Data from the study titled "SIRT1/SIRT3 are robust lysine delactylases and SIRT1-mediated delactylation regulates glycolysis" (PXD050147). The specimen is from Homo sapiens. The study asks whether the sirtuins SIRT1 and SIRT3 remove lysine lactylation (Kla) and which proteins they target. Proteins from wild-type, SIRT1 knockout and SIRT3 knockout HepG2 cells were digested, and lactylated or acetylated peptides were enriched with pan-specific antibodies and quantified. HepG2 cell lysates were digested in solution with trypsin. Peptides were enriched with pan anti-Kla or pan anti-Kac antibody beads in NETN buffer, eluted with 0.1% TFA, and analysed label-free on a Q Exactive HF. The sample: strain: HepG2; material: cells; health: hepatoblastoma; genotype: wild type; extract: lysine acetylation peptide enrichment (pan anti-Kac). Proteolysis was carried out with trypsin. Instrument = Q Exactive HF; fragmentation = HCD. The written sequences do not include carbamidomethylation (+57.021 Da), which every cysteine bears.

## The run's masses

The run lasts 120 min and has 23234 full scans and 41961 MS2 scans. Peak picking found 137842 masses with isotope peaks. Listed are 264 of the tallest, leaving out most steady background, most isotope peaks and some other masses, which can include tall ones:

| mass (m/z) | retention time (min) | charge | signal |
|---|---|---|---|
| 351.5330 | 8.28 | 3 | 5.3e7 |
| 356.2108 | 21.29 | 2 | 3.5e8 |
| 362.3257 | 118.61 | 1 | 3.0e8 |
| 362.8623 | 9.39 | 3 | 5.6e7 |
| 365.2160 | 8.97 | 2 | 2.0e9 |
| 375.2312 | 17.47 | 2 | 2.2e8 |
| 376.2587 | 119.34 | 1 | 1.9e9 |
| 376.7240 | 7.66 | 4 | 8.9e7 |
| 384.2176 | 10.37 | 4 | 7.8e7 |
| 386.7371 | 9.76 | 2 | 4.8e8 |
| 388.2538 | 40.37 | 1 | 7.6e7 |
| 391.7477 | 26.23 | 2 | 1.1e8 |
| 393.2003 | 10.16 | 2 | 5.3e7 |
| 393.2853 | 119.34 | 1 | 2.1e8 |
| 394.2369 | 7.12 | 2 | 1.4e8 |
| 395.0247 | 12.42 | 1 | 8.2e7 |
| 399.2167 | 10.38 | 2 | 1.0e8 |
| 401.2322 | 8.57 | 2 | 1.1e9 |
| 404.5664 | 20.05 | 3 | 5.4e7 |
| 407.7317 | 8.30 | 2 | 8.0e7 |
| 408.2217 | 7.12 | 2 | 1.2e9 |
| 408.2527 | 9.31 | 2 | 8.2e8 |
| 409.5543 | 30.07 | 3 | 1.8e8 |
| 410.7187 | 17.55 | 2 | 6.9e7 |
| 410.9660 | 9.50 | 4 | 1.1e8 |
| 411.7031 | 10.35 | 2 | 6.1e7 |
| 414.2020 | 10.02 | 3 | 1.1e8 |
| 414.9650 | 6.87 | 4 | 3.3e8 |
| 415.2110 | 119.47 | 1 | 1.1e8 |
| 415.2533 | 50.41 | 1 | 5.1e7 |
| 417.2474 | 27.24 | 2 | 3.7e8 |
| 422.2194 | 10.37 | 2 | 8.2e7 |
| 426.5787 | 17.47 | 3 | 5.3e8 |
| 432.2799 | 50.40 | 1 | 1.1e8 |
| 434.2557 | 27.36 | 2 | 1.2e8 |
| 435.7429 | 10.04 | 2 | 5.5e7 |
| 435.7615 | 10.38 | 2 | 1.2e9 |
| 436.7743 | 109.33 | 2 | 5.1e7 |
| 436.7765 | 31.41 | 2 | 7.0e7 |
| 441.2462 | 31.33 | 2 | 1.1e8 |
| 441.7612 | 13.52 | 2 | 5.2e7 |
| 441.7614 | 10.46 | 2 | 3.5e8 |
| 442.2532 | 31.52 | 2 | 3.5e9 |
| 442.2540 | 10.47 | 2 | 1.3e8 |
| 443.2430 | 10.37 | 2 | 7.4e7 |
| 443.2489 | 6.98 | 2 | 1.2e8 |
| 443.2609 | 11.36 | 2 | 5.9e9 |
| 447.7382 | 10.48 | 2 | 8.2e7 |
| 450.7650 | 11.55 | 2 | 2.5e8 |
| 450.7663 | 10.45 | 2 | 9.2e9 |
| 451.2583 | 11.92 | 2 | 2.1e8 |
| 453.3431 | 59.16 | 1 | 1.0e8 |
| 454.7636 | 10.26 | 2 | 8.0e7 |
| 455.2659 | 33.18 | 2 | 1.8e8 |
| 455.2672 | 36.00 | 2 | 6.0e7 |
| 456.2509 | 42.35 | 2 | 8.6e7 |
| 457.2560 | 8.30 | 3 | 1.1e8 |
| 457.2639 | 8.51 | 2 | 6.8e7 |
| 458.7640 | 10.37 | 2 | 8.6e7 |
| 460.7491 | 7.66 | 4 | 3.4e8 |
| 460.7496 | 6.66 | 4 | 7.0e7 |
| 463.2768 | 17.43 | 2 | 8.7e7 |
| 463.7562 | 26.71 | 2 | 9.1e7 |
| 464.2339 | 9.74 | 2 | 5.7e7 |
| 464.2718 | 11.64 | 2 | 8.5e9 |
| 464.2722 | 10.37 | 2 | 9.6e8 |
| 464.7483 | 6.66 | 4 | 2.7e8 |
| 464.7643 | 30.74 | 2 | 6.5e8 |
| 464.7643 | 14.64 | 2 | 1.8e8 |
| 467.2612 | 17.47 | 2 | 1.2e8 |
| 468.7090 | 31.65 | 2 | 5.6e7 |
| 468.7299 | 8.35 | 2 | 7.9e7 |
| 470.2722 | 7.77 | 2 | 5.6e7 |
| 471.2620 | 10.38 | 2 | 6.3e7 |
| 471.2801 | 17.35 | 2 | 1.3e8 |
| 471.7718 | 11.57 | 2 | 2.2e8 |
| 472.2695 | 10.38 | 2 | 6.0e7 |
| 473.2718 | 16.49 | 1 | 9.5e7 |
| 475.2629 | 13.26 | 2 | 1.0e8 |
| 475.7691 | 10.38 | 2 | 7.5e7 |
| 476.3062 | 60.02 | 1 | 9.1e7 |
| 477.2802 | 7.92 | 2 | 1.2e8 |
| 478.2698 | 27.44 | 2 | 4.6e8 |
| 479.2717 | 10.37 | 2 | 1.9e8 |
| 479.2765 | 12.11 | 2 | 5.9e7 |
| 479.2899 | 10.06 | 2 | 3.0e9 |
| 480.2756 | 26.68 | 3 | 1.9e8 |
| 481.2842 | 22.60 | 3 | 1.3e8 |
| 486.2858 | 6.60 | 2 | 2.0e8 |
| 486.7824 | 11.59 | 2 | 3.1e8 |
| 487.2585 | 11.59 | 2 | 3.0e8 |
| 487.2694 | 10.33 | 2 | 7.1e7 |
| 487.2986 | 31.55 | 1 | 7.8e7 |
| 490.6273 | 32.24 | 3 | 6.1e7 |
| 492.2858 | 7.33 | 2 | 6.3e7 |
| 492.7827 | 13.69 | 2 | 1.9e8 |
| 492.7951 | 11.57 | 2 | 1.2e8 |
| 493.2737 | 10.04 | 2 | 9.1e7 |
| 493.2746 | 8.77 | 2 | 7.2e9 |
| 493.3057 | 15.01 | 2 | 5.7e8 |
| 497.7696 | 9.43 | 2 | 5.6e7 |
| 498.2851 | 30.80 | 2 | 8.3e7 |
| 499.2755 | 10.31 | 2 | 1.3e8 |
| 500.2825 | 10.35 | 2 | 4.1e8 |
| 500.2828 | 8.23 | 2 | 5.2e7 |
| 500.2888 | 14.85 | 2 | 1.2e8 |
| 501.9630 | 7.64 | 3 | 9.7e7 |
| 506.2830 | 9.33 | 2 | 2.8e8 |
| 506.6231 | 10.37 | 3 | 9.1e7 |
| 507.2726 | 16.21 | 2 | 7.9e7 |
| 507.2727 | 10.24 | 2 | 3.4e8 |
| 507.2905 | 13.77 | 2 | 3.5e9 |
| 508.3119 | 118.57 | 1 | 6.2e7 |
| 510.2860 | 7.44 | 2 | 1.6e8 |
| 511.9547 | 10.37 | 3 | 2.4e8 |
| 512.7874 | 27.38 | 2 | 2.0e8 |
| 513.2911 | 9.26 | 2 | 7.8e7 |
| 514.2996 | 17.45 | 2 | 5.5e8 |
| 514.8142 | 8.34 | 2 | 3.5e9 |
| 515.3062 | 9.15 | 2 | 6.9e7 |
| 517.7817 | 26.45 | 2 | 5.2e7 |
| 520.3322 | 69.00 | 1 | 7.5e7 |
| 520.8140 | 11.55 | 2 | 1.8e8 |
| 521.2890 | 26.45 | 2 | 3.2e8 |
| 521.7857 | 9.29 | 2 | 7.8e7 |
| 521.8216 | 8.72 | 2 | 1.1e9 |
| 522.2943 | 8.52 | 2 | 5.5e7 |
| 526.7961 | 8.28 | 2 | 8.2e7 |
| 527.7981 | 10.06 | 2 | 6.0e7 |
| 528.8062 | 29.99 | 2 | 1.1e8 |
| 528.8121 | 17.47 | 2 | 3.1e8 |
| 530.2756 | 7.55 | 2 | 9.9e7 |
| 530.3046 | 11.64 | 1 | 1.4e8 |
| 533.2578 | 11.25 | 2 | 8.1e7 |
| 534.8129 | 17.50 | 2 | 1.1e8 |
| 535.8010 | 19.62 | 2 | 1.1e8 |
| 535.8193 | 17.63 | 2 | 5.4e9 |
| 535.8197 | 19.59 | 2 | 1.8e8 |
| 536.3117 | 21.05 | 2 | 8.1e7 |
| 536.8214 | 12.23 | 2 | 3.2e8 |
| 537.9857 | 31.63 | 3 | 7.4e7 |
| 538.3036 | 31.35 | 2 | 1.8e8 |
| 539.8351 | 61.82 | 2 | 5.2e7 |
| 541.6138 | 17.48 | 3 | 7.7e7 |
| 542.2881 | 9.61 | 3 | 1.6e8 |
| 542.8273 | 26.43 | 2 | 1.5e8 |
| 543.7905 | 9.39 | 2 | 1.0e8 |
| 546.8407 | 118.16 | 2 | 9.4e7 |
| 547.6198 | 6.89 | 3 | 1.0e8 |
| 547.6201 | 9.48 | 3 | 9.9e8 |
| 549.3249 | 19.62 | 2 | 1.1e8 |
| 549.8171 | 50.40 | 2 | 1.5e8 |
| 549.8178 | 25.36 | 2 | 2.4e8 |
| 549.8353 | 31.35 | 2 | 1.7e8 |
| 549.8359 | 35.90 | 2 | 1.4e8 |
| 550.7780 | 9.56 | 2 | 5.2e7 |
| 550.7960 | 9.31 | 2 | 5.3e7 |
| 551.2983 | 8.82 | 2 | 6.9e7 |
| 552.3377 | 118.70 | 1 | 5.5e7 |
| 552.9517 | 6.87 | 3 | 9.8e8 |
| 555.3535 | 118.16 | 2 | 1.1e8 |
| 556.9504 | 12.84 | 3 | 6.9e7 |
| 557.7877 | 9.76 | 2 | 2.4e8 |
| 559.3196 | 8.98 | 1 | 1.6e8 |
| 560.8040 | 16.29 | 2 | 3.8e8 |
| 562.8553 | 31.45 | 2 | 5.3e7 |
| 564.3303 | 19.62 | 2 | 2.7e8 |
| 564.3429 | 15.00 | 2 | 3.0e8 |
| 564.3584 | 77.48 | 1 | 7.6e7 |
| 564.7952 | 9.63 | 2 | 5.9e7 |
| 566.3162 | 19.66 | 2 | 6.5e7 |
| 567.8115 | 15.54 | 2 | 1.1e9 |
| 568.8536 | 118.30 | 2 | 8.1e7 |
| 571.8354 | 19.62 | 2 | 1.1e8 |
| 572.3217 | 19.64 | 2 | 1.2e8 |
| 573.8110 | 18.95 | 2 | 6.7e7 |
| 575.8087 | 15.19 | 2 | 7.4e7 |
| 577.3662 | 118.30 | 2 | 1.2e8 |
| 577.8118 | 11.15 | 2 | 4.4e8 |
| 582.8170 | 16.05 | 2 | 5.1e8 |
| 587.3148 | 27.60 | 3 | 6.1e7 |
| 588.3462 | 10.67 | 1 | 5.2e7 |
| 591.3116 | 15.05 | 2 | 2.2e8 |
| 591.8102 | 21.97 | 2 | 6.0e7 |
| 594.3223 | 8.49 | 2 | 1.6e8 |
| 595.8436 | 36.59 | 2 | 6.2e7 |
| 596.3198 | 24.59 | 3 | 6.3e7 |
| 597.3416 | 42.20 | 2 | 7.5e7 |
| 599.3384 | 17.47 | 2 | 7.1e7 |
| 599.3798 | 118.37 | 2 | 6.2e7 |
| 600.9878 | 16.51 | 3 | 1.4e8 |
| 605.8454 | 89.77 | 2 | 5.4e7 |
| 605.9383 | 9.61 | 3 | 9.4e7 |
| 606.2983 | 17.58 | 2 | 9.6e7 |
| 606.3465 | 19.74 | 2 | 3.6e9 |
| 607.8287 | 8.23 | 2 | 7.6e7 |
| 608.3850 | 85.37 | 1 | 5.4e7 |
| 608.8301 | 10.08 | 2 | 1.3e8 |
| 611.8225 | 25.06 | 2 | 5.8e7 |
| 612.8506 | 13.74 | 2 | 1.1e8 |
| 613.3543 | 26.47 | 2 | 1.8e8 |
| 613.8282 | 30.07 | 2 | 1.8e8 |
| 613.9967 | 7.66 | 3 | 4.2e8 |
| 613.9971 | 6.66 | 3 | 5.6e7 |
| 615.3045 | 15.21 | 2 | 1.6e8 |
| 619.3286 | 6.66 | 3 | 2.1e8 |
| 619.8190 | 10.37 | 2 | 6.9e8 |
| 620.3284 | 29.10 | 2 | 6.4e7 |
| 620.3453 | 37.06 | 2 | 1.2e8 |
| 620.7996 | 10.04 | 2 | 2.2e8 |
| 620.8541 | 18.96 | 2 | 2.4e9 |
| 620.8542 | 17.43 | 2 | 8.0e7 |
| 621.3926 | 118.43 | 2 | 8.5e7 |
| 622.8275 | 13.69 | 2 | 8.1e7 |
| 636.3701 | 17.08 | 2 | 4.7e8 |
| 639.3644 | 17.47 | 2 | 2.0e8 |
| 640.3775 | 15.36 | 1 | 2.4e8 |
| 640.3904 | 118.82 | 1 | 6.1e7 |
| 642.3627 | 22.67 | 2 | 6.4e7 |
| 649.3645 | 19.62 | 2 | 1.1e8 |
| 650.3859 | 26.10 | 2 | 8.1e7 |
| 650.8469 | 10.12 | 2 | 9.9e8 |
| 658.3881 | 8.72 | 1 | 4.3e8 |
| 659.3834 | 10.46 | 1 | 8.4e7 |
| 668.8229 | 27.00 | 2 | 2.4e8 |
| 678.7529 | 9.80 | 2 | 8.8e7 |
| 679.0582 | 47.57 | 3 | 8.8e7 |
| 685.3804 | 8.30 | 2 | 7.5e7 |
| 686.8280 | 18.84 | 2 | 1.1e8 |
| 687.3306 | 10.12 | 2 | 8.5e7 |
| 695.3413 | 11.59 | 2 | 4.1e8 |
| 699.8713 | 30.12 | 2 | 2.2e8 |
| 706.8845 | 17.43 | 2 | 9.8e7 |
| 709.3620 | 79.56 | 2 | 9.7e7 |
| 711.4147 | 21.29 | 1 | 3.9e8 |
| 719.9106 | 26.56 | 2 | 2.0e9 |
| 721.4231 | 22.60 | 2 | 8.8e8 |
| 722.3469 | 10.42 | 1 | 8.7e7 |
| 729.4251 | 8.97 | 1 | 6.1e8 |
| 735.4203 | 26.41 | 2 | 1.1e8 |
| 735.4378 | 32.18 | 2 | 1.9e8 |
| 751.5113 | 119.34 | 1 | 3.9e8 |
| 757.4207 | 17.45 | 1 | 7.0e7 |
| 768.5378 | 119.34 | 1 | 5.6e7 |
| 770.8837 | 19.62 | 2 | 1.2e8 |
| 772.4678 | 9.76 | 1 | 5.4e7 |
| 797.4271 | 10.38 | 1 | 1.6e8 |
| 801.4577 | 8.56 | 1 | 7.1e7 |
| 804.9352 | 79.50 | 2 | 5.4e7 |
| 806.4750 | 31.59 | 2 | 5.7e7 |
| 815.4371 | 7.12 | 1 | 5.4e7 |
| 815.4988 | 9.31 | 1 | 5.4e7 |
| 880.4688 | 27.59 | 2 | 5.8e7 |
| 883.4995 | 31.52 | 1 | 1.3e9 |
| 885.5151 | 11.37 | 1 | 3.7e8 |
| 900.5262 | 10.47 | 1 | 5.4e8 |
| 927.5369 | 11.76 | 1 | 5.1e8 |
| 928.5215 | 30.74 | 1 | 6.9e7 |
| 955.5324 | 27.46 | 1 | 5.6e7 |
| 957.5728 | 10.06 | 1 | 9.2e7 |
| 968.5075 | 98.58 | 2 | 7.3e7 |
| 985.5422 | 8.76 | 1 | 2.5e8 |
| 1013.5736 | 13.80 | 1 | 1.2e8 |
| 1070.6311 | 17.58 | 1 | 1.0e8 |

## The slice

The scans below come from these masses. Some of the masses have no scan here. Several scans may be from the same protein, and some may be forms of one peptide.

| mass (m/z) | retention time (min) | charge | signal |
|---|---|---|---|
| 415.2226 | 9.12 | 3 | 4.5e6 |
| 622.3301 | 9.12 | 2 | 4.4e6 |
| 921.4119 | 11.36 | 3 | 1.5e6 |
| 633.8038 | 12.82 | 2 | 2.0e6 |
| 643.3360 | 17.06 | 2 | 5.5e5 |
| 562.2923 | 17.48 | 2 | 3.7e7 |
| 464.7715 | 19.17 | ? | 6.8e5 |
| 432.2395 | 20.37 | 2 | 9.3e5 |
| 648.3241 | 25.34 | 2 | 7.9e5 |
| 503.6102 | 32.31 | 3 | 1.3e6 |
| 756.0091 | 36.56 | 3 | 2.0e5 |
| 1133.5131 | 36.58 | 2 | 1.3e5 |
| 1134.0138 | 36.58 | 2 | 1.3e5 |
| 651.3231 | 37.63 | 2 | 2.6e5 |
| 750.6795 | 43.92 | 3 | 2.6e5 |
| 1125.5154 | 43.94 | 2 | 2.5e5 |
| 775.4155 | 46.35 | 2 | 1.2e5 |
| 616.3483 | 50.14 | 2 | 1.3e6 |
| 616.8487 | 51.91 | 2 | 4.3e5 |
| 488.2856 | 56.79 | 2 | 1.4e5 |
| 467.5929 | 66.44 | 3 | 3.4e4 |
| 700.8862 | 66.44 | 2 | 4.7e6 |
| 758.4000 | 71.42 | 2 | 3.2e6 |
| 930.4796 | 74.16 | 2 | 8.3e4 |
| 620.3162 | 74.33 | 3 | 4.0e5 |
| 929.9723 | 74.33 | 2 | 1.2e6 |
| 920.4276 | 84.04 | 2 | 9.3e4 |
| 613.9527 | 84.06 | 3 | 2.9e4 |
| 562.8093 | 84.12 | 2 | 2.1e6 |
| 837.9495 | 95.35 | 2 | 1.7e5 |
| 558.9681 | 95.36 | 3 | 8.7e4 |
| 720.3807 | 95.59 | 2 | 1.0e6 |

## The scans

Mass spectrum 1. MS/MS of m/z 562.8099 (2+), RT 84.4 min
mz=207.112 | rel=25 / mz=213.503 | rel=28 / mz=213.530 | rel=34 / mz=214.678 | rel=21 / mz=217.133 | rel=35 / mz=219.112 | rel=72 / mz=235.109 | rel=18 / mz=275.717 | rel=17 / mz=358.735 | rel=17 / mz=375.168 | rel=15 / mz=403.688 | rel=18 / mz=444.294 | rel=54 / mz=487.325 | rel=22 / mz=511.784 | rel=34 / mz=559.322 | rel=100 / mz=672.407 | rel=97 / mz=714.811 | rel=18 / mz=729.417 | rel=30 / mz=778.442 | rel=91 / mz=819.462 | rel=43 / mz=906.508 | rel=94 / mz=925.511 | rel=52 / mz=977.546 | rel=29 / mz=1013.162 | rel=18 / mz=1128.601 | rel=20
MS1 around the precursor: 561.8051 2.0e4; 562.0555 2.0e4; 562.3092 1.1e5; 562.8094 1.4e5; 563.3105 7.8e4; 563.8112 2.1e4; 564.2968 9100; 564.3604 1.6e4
Fragment ions:
444.294  y3+
559.322  y4+
672.407  y5+
906.508  y7+
977.546  y8+
219.112  b2+
207.112  internal SF-CO
235.109  internal SF
First choice: FASFIDK(ac)VR (very strong, 99%)

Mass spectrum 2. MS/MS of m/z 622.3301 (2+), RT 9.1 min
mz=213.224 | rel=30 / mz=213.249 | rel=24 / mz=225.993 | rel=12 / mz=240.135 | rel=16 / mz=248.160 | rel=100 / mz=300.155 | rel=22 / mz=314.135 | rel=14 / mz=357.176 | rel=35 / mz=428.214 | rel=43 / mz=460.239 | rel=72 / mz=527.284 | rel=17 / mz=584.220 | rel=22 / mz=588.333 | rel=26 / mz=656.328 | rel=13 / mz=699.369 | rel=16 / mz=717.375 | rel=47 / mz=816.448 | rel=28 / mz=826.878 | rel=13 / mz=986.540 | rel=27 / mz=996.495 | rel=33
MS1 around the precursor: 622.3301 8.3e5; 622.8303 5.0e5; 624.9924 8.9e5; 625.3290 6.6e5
Fragment ions:
248.160  y2+
460.239  y4+
588.333  y5+
717.375  y6+
816.448  y7+
986.540  y8+
428.214  b4+
527.284  b5+
656.328  b6+
996.495  b9+
699.369  y6-H2O+
300.155  internal EK(ac)
314.135  internal PDT
357.176  internal GEK(ac)
First choice: AGEK(ac)VEKPDTK (strong, 95%)

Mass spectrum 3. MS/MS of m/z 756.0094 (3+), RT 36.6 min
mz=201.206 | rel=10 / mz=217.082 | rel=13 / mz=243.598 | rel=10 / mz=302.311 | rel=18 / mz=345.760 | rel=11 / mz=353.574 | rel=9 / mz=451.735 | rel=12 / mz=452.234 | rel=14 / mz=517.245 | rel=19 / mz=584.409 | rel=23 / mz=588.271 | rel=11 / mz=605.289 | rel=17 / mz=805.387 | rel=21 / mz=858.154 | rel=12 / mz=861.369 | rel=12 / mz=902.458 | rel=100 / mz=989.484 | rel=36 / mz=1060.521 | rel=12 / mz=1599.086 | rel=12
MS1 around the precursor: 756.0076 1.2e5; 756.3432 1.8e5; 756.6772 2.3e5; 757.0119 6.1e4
Fragment ions:
605.289  y5+
902.458  y8+
451.735  y8++
989.484  y9+
1060.521  y10+
517.245  b5+
588.271  b6+
861.369  b9+
217.082  internal ES
452.234  y8++ iso1
First choice: M(ox)AAGK(ac)ASGESEEASPSLTAEER (strong, 85%) / something else (very weak, 15%)

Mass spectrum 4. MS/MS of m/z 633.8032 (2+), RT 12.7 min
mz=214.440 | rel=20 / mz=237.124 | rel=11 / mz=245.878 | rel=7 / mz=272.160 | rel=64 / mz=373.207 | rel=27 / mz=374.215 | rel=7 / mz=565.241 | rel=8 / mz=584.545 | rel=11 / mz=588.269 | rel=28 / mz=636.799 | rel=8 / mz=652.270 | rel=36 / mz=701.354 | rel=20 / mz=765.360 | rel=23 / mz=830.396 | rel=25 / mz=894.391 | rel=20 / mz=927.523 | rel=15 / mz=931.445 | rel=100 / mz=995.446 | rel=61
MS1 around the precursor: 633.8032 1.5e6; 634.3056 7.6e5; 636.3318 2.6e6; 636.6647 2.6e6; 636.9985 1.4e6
Fragment ions:
565.241  y4+
652.270  y5+
765.360  y6+
894.391  y7+
995.446  y8+
272.160  b2+
373.207  b3+
588.269  y5-CH4SO+
701.354  y6-CH4SO+
830.396  y7-CH4SO+
931.445  y8-CH4SO+
First choice: TK(ac)TEISEM(ox)NR (very strong, 98%)

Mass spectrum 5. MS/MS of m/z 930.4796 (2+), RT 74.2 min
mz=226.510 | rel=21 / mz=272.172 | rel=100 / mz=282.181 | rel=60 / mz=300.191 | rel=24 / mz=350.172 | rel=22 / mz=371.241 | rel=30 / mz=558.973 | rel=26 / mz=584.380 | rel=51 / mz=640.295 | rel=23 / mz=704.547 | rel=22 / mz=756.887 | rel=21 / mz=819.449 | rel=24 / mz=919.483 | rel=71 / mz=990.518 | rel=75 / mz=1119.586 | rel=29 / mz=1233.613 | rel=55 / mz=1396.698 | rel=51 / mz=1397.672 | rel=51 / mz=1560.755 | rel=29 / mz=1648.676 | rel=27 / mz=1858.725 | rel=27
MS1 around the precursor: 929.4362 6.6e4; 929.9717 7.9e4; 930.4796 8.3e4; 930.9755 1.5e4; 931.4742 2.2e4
Fragment ions:
272.172  y2+
371.241  y3+
919.483  y8+
990.518  y9+
1119.586  y10+
1233.613  y11+
1396.698  y12+
300.191  b3+
282.181  b3-H2O+
350.172  internal SVY
First choice: ISVYYNEATGGK(ac)YVPR picked at isotope +1 (strong, 90%)

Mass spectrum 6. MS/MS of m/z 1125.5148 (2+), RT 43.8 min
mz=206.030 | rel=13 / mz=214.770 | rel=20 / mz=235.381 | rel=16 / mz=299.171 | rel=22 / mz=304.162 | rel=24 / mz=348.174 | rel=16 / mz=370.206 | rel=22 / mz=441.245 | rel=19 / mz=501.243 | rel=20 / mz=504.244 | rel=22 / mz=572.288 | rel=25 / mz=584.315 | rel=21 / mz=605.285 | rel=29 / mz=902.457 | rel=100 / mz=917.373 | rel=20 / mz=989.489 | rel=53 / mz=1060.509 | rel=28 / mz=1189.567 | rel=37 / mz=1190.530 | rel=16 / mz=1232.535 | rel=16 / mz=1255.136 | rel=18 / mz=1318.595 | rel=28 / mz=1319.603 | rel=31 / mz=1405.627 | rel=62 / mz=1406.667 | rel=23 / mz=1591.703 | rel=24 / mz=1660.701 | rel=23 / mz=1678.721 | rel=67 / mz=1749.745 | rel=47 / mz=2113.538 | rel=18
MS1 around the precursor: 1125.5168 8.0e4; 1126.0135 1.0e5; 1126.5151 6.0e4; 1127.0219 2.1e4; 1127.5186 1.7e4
Compared with scan 3, this peptide measures about 15.99 Da lighter. The peaks in common include that scan's y5+, y8+, y9+ and y10+. Shifted by that mass: scan 3's b5+ to 501.243, b6+ to 572.288.
Fragment ions:
304.162  y2+
504.244  y4+
605.285  y5+
902.457  y8+
989.489  y9+
1060.509  y10+
1189.567  y11+
1318.595  y12+
1405.627  y13+
1591.703  y15+
1678.721  y16+
1749.745  y17+
501.243  b5+
572.288  b6+
1660.701  y16-H2O+
299.171  internal AGK(ac)
370.206  internal AAGK(ac)
1319.603  y12+ iso1
First choice: MAAGK(ac)ASGESEEASPSLTAEER (very strong, 98%)

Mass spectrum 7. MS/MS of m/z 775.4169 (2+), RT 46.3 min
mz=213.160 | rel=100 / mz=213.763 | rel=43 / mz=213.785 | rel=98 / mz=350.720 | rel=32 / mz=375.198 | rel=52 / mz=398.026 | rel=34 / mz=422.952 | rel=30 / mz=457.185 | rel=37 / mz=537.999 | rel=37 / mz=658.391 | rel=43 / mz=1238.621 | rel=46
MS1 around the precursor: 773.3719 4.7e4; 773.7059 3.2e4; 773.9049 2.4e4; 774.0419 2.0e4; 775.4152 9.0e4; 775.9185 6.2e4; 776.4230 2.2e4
Fragment ions:
375.198  y3+
658.391  y5+
1238.621  y11+
213.160  b2+
First choice: VIVGGSSEYK(ac)INNK (strong, 90%)

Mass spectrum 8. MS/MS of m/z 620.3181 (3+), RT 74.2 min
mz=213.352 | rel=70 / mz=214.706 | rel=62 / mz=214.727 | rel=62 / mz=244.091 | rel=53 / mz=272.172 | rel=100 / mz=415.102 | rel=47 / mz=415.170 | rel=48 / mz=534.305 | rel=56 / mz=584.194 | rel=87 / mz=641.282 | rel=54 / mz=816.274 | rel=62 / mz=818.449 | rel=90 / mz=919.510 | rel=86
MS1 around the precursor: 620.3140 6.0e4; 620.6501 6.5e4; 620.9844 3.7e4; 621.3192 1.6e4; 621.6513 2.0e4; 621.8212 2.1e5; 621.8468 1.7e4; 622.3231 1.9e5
Fragment ions:
272.172  y2+
534.305  y4+
818.449  y7+
919.510  y8+
First choice: ISVYYNEATGGK(ac)YVPR (strong, 90%)

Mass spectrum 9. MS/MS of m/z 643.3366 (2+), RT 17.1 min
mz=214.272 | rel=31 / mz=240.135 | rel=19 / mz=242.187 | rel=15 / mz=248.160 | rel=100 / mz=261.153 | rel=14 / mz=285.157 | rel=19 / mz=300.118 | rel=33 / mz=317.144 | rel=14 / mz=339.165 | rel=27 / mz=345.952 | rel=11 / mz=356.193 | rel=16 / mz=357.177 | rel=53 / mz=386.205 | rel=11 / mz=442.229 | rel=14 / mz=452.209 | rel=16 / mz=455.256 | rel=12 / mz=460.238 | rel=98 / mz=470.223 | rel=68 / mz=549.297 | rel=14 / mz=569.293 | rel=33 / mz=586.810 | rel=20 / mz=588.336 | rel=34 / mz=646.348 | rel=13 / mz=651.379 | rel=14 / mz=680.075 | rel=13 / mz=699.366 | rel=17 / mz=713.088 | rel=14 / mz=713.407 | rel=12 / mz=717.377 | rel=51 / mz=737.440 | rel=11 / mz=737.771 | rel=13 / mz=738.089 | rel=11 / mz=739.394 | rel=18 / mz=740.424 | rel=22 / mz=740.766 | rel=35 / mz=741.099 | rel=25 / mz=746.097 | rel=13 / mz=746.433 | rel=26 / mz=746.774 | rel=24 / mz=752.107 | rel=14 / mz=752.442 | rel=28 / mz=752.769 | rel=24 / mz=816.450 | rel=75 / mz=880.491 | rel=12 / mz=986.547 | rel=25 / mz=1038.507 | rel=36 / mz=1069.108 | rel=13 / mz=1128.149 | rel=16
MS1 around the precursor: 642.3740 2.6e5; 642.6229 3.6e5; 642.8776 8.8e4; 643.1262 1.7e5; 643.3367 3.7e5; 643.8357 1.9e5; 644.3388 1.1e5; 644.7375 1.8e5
Against scan 2, this peptide measures about 42.01 Da heavier. Shared peaks include that scan's y2+, y4+, y5+, y6+, y7+ and y8+. Moved by the same mass: scan 2's b4+ to 470.223, b5+ to 569.293, b9+ to 1038.507.
Fragment ions:
248.160  y2+
460.238  y4+
588.336  y5+
717.377  y6+
816.450  y7+
986.547  y8+
586.810  y10++
300.118  b3+
470.223  b4+
569.293  b5+
1038.507  b9+
442.229  y4-H2O+
699.366  y6-H2O+
549.297  y9-H2O++
452.209  b4-H2O+
339.165  internal GEK(ac)-H2O
357.177  internal GEK(ac)
First choice: (ac)-AGEK(ac)VEKPDTK (very strong, 99%)

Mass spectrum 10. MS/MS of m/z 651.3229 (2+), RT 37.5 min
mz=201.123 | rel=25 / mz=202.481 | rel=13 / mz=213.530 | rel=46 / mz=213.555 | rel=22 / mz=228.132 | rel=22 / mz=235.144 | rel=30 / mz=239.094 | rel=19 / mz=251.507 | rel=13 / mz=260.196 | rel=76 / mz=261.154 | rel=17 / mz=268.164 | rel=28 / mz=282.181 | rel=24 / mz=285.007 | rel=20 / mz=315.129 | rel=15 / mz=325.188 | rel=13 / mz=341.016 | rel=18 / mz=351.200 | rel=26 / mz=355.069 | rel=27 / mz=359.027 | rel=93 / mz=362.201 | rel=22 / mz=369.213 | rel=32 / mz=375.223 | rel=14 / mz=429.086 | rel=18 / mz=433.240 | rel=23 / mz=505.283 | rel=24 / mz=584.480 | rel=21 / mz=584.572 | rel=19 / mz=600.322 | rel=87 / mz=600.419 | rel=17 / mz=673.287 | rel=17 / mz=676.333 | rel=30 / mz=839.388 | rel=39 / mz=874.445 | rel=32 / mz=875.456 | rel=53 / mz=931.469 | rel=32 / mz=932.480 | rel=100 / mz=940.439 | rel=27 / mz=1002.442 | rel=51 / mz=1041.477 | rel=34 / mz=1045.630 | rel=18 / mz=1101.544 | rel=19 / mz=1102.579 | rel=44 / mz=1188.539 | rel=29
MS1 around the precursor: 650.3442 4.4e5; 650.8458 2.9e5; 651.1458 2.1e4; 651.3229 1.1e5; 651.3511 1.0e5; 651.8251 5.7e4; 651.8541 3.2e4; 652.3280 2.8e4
Fragment ions:
261.154  y3+
362.201  y4+
433.240  y5+
676.333  y7+
839.388  y8+
1002.442  y9+
1188.539  y11+
201.123  b2+
940.439  b8+
1041.477  b9+
282.181  b3-H2O+
315.129  internal NEA
First choice: ISVYYNEATGGK (very strong, 99%)

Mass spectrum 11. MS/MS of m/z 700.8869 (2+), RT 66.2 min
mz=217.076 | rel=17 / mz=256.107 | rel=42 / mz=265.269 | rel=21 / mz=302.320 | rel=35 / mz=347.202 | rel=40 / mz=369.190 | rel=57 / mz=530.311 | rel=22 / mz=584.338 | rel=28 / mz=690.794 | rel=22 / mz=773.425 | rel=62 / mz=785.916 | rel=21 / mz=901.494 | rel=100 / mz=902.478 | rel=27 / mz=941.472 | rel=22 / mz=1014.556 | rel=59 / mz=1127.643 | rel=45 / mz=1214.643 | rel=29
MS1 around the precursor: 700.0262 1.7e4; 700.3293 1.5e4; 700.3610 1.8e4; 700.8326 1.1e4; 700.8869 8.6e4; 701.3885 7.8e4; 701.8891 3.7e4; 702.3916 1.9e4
Fragment ions:
347.202  y3+
773.425  y6+
901.494  y7+
1014.556  y8+
1127.643  y9+
256.107  b2-H2O+
369.190  b3-H2O+
First choice: WSLLQQQK(ac)TAR (very strong, 99%)

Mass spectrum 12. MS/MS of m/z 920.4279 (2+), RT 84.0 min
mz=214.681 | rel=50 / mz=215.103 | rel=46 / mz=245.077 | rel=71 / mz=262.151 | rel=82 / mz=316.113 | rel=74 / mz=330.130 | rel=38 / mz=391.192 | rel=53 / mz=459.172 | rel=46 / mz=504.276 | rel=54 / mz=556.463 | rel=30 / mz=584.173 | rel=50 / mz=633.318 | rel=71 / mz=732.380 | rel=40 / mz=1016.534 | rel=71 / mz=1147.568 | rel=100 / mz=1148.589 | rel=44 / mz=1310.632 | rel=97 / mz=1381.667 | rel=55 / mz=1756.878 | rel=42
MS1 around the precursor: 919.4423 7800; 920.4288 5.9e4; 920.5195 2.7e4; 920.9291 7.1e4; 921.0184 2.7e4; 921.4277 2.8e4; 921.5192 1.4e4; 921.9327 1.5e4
Fragment ions:
262.151  y2+
391.192  y3+
504.276  y4+
633.318  y5+
732.380  y6+
1016.534  y8+
1147.568  y9+
1310.632  y10+
1381.667  y11+
215.103  b2+
330.130  b3+
459.172  b4+
245.077  internal DE
316.113  internal DEA
First choice: DVDEAYMNK(ac)VELESR (very strong, 99%)

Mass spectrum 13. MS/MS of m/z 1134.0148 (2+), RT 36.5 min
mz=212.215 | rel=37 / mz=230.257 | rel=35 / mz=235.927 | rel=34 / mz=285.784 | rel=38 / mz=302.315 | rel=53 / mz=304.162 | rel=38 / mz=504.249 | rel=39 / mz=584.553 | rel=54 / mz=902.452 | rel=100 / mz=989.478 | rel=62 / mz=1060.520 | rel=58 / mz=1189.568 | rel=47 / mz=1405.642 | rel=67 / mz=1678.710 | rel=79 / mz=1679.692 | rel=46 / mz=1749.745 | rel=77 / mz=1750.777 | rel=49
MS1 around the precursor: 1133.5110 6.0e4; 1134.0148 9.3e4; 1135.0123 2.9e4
Fragment ions:
304.162  y2+
504.249  y4+
902.452  y8+
989.478  y9+
1060.520  y10+
1189.568  y11+
1405.642  y13+
1678.710  y16+
1749.745  y17+
First choice: M(ox)AAGK(ac)ASGESEEASPSLTAEER picked at isotope +1 (strong, 90%)

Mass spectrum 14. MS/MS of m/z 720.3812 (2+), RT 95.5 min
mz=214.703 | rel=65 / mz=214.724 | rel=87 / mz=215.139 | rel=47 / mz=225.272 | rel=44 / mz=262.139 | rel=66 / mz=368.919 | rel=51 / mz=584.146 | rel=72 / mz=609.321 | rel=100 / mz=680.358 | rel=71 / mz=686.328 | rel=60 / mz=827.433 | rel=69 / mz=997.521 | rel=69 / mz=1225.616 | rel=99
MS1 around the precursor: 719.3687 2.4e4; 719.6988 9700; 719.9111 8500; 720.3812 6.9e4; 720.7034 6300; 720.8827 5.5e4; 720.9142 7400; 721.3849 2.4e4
Fragment ions:
262.139  y2+
609.321  y5+
680.358  y6+
827.433  y7+
997.521  y8+
1225.616  y10+
215.139  b2+
First choice: TLNNK(ac)FASFIDK (very strong, 99%)

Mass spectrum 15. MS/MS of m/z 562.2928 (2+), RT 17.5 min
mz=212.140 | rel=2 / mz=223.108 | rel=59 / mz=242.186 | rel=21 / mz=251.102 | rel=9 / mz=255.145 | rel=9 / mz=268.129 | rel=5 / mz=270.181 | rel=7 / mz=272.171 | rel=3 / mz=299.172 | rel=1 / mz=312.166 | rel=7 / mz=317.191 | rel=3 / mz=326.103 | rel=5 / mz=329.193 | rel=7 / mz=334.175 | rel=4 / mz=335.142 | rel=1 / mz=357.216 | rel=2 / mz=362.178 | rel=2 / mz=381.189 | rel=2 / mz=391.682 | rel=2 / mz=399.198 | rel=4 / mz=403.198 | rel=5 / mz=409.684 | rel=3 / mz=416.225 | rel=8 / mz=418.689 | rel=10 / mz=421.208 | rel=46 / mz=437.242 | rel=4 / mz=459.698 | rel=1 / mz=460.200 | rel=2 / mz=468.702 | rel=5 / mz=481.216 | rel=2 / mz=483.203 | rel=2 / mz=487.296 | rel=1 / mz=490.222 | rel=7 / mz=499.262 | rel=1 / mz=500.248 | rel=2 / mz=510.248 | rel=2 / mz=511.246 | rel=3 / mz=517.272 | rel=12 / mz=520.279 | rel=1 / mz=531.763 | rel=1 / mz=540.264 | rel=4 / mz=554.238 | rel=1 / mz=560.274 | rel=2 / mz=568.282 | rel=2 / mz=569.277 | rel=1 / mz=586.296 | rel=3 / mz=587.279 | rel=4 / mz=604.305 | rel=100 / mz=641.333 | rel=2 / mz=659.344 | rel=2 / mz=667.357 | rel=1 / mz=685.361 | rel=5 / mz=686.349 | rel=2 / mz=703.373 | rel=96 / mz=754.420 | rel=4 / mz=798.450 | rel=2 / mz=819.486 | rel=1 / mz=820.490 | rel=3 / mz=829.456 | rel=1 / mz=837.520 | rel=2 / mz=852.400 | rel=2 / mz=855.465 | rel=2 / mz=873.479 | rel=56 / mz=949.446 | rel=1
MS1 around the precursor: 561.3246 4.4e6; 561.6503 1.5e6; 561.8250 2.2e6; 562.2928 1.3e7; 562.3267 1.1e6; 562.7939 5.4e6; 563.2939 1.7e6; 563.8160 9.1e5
Fragment ions:
272.171  y2+
329.193  y3+
416.225  y4+
517.272  y5+
604.305  y6+
703.373  y7+
873.479  y8+
437.242  y8++
251.102  b2+
421.208  b3+
520.279  b4+
255.145  y2-NH3+
312.166  y3-NH3+
399.198  y4-NH3+
499.262  y5-H2O+
500.248  y5-NH3+
586.296  y6-H2O+
587.279  y6-NH3+
685.361  y7-H2O+
686.349  y7-NH3+
855.465  y8-H2O+
403.198  b3-H2O+
223.108  a2+
242.186  internal K(ac)V-CO
270.181  internal K(ac)V
334.175  internal YK(ac)
357.216  internal K(ac)VS
First choice: SYK(ac)VSTSGPR (very strong, 99%)

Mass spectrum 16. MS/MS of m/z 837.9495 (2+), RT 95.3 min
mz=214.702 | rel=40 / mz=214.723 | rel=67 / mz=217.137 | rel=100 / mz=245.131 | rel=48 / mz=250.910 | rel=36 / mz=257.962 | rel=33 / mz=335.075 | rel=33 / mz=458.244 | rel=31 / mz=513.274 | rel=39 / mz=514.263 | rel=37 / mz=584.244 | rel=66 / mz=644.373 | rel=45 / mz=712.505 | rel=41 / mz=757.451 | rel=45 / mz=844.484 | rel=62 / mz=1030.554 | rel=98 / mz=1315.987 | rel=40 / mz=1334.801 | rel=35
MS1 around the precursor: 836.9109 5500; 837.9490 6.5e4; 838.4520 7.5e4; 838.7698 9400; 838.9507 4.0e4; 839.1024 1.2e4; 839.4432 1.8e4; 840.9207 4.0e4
Fragment ions:
644.373  y5+
757.451  y6+
844.484  y7+
1030.554  y8+
245.131  b2+
513.274  y4-H2O+
514.263  y4-NH3+
217.137  a2+
First choice: MLETK(ac)WSLLQQQK (strong, 90%)

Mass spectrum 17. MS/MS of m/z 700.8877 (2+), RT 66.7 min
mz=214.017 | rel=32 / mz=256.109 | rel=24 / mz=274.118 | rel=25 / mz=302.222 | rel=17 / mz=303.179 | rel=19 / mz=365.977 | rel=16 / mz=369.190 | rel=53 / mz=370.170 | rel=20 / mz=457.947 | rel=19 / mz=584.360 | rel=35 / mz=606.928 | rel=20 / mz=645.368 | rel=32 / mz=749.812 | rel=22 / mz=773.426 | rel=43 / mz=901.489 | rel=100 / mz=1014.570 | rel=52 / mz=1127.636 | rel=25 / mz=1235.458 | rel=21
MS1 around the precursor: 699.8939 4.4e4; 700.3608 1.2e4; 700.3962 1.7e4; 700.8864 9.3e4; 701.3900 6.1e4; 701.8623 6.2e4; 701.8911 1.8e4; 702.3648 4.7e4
The same precursor as scan 11. The peaks in common include scan 11's y6+, y7+ and y8+.
Fragment ions:
645.368  y5+
773.426  y6+
901.489  y7+
1014.570  y8+
274.118  b2+
256.109  b2-H2O+
369.190  b3-H2O+
First choice: WSLLQQQK(ac)TAR (very strong, 99%)

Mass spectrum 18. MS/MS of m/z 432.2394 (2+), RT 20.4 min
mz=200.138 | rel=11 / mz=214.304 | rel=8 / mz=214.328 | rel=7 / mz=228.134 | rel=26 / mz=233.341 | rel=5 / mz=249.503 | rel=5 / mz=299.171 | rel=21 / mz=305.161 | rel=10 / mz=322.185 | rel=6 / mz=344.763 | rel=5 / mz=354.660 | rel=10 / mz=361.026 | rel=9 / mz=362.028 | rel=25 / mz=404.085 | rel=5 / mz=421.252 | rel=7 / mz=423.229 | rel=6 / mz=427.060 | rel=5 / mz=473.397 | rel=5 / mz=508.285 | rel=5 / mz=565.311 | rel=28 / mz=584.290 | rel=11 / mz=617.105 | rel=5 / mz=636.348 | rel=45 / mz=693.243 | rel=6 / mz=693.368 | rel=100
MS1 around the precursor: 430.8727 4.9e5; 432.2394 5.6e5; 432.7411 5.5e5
Fragment ions:
322.185  y2+
421.252  y3+
508.285  y4+
565.311  y5+
636.348  y6+
693.368  y7+
228.134  b2+
299.171  b3+
305.161  y2-NH3+
200.138  a2+
423.229  precursor-H2O++
First choice: K(ac)GAGSVFR (very strong, 98%)

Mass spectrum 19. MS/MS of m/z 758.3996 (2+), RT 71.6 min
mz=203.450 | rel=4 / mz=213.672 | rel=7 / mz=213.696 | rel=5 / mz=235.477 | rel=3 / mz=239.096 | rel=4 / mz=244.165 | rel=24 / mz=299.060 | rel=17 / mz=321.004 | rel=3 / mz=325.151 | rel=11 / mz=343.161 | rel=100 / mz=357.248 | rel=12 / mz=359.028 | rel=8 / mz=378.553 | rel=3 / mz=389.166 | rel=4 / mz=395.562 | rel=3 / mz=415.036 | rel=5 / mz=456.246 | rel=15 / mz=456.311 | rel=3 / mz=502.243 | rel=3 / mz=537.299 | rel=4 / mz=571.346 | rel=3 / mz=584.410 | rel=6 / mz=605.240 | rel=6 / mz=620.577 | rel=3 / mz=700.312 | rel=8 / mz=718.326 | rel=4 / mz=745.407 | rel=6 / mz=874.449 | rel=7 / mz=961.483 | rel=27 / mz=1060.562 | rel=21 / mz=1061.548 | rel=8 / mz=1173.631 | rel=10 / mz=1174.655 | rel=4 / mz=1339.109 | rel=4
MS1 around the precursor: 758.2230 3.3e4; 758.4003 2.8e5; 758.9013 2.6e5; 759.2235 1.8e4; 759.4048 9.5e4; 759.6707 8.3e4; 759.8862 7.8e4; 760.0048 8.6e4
Fragment ions:
244.165  y2+
357.248  y3+
456.311  y4+
571.346  y5+
745.407  y7+
874.449  y8+
961.483  y9+
1060.562  y10+
1173.631  y11+
343.161  b3+
456.246  b4+
325.151  b3-H2O+
537.299  b5-H2O+
389.166  internal SSDV
First choice: DGK(ac)LVSESSDVLPK (very strong, 99%)

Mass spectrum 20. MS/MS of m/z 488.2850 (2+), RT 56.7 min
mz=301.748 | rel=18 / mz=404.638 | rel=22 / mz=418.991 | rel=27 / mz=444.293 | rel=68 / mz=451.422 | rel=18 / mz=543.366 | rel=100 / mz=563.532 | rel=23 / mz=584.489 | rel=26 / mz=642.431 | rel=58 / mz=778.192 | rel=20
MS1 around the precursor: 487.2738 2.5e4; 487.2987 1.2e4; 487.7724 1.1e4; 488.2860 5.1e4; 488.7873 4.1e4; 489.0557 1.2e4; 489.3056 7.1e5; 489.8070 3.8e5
Fragment ions:
444.293  y3+
543.366  y4+
642.431  y5+
First choice: EGFVVK(ac)VR (strong, 90%)

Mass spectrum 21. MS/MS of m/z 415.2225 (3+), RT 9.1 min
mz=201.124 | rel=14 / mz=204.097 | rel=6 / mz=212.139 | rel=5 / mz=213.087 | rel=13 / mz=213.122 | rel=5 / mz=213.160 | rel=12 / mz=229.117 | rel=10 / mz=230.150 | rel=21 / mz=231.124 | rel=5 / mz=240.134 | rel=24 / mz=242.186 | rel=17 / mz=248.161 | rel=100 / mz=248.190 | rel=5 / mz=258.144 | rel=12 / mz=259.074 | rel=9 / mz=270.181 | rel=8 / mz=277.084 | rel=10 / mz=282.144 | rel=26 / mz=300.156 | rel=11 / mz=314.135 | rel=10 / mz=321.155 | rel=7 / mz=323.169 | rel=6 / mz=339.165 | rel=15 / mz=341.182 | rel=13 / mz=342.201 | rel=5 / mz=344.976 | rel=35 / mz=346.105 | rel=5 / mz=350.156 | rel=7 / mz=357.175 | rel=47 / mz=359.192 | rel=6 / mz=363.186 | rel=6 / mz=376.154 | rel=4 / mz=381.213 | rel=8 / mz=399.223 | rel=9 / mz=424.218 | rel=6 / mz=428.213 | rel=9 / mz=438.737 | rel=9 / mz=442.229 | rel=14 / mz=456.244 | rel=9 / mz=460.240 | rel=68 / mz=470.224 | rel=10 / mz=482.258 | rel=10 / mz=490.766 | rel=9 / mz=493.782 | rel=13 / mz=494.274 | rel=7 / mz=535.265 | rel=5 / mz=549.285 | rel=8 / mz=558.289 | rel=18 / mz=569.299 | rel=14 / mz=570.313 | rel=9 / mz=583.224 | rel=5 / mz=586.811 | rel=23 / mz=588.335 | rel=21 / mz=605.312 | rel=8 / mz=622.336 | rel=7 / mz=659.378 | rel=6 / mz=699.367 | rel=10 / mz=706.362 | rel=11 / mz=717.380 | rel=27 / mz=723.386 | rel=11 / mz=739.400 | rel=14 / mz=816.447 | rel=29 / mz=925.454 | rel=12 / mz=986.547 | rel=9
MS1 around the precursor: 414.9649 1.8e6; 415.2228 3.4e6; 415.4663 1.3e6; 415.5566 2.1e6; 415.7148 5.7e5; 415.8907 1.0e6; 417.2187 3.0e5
The same neutral mass as scan 2, at another charge and at about the same time. Shared peaks include scan 2's b4+, y2+, y4+, y5+, y6+, y7+ and y8+.
Fragment ions:
248.161  y2+
363.186  y3+
460.240  y4+
588.335  y5+
717.380  y6+
359.192  y6++
816.447  y7+
986.547  y8+
493.782  y8++
586.811  y10++
428.213  b4+
230.150  y2-H2O+
442.229  y4-H2O+
699.367  y6-H2O+
201.124  internal VE-CO
213.087  internal PD
229.117  internal VE
240.134  internal EK-H2O
242.186  internal K(ac)V-CO
258.144  internal EK
270.181  internal K(ac)V
282.144  internal EK(ac)-H2O
300.156  internal EK(ac)
314.135  internal PDT
339.165  internal GEK(ac)-H2O
341.182  internal KPD
357.175  internal GEK(ac)
381.213  internal EK(ac)V-H2O
399.223  internal EK(ac)V
456.244  internal GEK(ac)V
470.224  internal EKPD
First choice: AGEK(ac)VEKPDTK (very strong, 99%)

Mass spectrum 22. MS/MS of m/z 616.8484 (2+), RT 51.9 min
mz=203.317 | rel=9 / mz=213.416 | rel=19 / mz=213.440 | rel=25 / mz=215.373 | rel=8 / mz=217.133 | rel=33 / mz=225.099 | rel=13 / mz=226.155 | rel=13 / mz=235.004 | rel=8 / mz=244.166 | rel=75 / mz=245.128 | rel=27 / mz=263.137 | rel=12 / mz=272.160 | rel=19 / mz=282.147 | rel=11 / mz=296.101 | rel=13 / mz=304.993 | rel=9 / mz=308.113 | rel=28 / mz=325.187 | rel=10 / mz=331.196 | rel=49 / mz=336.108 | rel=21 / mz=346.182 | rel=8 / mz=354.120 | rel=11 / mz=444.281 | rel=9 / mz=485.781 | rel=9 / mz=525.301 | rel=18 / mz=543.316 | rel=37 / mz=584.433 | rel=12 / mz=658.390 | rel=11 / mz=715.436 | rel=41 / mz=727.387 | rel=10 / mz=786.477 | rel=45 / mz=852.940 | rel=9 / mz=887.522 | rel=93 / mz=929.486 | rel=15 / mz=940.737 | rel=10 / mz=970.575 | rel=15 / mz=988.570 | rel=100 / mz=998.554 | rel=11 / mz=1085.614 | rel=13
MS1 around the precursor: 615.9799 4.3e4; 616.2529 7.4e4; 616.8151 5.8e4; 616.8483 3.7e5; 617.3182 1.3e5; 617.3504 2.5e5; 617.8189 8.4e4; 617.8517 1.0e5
Fragment ions:
244.166  y2+
331.196  y3+
444.281  y4+
715.436  y6+
786.477  y7+
887.522  y8+
988.570  y9+
1085.614  y10+
543.316  y10++
245.128  b2+
346.182  b3+
226.155  y2-H2O+
970.575  y9-H2O+
485.781  y9-H2O++
217.133  a2+
272.160  internal TK(ac)
First choice: FPTTATK(ac)ISPK (very strong, 99%)

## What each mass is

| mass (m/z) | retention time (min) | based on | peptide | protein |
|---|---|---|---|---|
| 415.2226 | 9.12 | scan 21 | AGEK(ac)VEKPDTK | RPL6 |
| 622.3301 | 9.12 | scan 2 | AGEK(ac)VEKPDTK | RPL6 |
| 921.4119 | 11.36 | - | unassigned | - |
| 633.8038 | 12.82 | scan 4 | TK(ac)TEISEM(ox)NR | KRT8 (or a close relative) |
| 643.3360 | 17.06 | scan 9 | (ac)-AGEK(ac)VEKPDTK | RPL6 |
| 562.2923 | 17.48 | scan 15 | SYK(ac)VSTSGPR | KRT8 (or a close relative) |
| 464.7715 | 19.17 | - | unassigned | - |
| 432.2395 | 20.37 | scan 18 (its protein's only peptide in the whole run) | K(ac)GAGSVFR | RPL8 (rests on one peptide) |
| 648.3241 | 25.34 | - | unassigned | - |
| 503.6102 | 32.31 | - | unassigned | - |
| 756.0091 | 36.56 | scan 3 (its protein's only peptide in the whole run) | M(ox)AAGK(ac)ASGESEEASPSLTAEER | KDM6A (rests on one peptide) |
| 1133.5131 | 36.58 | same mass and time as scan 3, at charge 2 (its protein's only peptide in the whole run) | M(ox)AAGK(ac)ASGESEEASPSLTAEER | KDM6A (rests on one peptide) |
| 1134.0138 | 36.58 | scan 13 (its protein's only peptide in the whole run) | M(ox)AAGK(ac)ASGESEEASPSLTAEER picked at isotope +1 | KDM6A (rests on one peptide) |
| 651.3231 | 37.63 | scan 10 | ISVYYNEATGGK | TUBB |
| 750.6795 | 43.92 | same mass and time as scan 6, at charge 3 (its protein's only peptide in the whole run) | MAAGK(ac)ASGESEEASPSLTAEER | KDM6A (rests on one peptide) |
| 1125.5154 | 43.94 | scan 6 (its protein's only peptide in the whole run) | MAAGK(ac)ASGESEEASPSLTAEER | KDM6A (rests on one peptide) |
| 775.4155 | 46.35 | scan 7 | VIVGGSSEYK(ac)INNK | SMC1A |
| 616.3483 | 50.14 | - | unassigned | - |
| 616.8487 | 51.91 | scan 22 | FPTTATK(ac)ISPK | PPP1R12A |
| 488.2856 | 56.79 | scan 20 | EGFVVK(ac)VR | HNRNPH1 (or a close relative) |
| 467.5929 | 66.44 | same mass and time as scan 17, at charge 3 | WSLLQQQK(ac)TAR | KRT8 (or a close relative) |
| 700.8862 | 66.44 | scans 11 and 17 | WSLLQQQK(ac)TAR | KRT8 (or a close relative) |
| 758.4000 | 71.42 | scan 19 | DGK(ac)LVSESSDVLPK | KRT8 (or a close relative) |
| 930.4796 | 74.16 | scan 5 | ISVYYNEATGGK(ac)YVPR picked at isotope +1 | TUBB |
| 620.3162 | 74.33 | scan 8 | ISVYYNEATGGK(ac)YVPR | TUBB |
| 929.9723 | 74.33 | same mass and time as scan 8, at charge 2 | ISVYYNEATGGK(ac)YVPR | TUBB |
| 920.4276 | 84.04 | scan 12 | DVDEAYMNK(ac)VELESR | KRT8 (or a close relative) |
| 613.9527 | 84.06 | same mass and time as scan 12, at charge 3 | DVDEAYMNK(ac)VELESR | KRT8 (or a close relative) |
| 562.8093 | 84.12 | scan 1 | FASFIDK(ac)VR | KRT8 (or a close relative) |
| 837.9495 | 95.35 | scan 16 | MLETK(ac)WSLLQQQK | KRT8 (or a close relative) |
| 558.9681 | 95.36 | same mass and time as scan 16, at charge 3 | MLETK(ac)WSLLQQQK | KRT8 (or a close relative) |
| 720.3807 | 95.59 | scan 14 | TLNNK(ac)FASFIDK | KRT8 (or a close relative) |

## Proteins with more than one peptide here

- Scans 1, 4, 11, 12, 14, 15, 16, 17 and 19: 8 peptides of Keratin, type II cytoskeletal 8 (KRT8, P05787). These scans cover residues 9-18, 97-110, 118-133, 199-213, 303-312 and 470-483 of its 483 residues. 2 of the peptides could also come from a close relative.
- Scans 5, 8 and 10: 2 peptides of Tubulin beta chain (TUBB, P07437). These scans cover residues 47-62 of its 444 residues.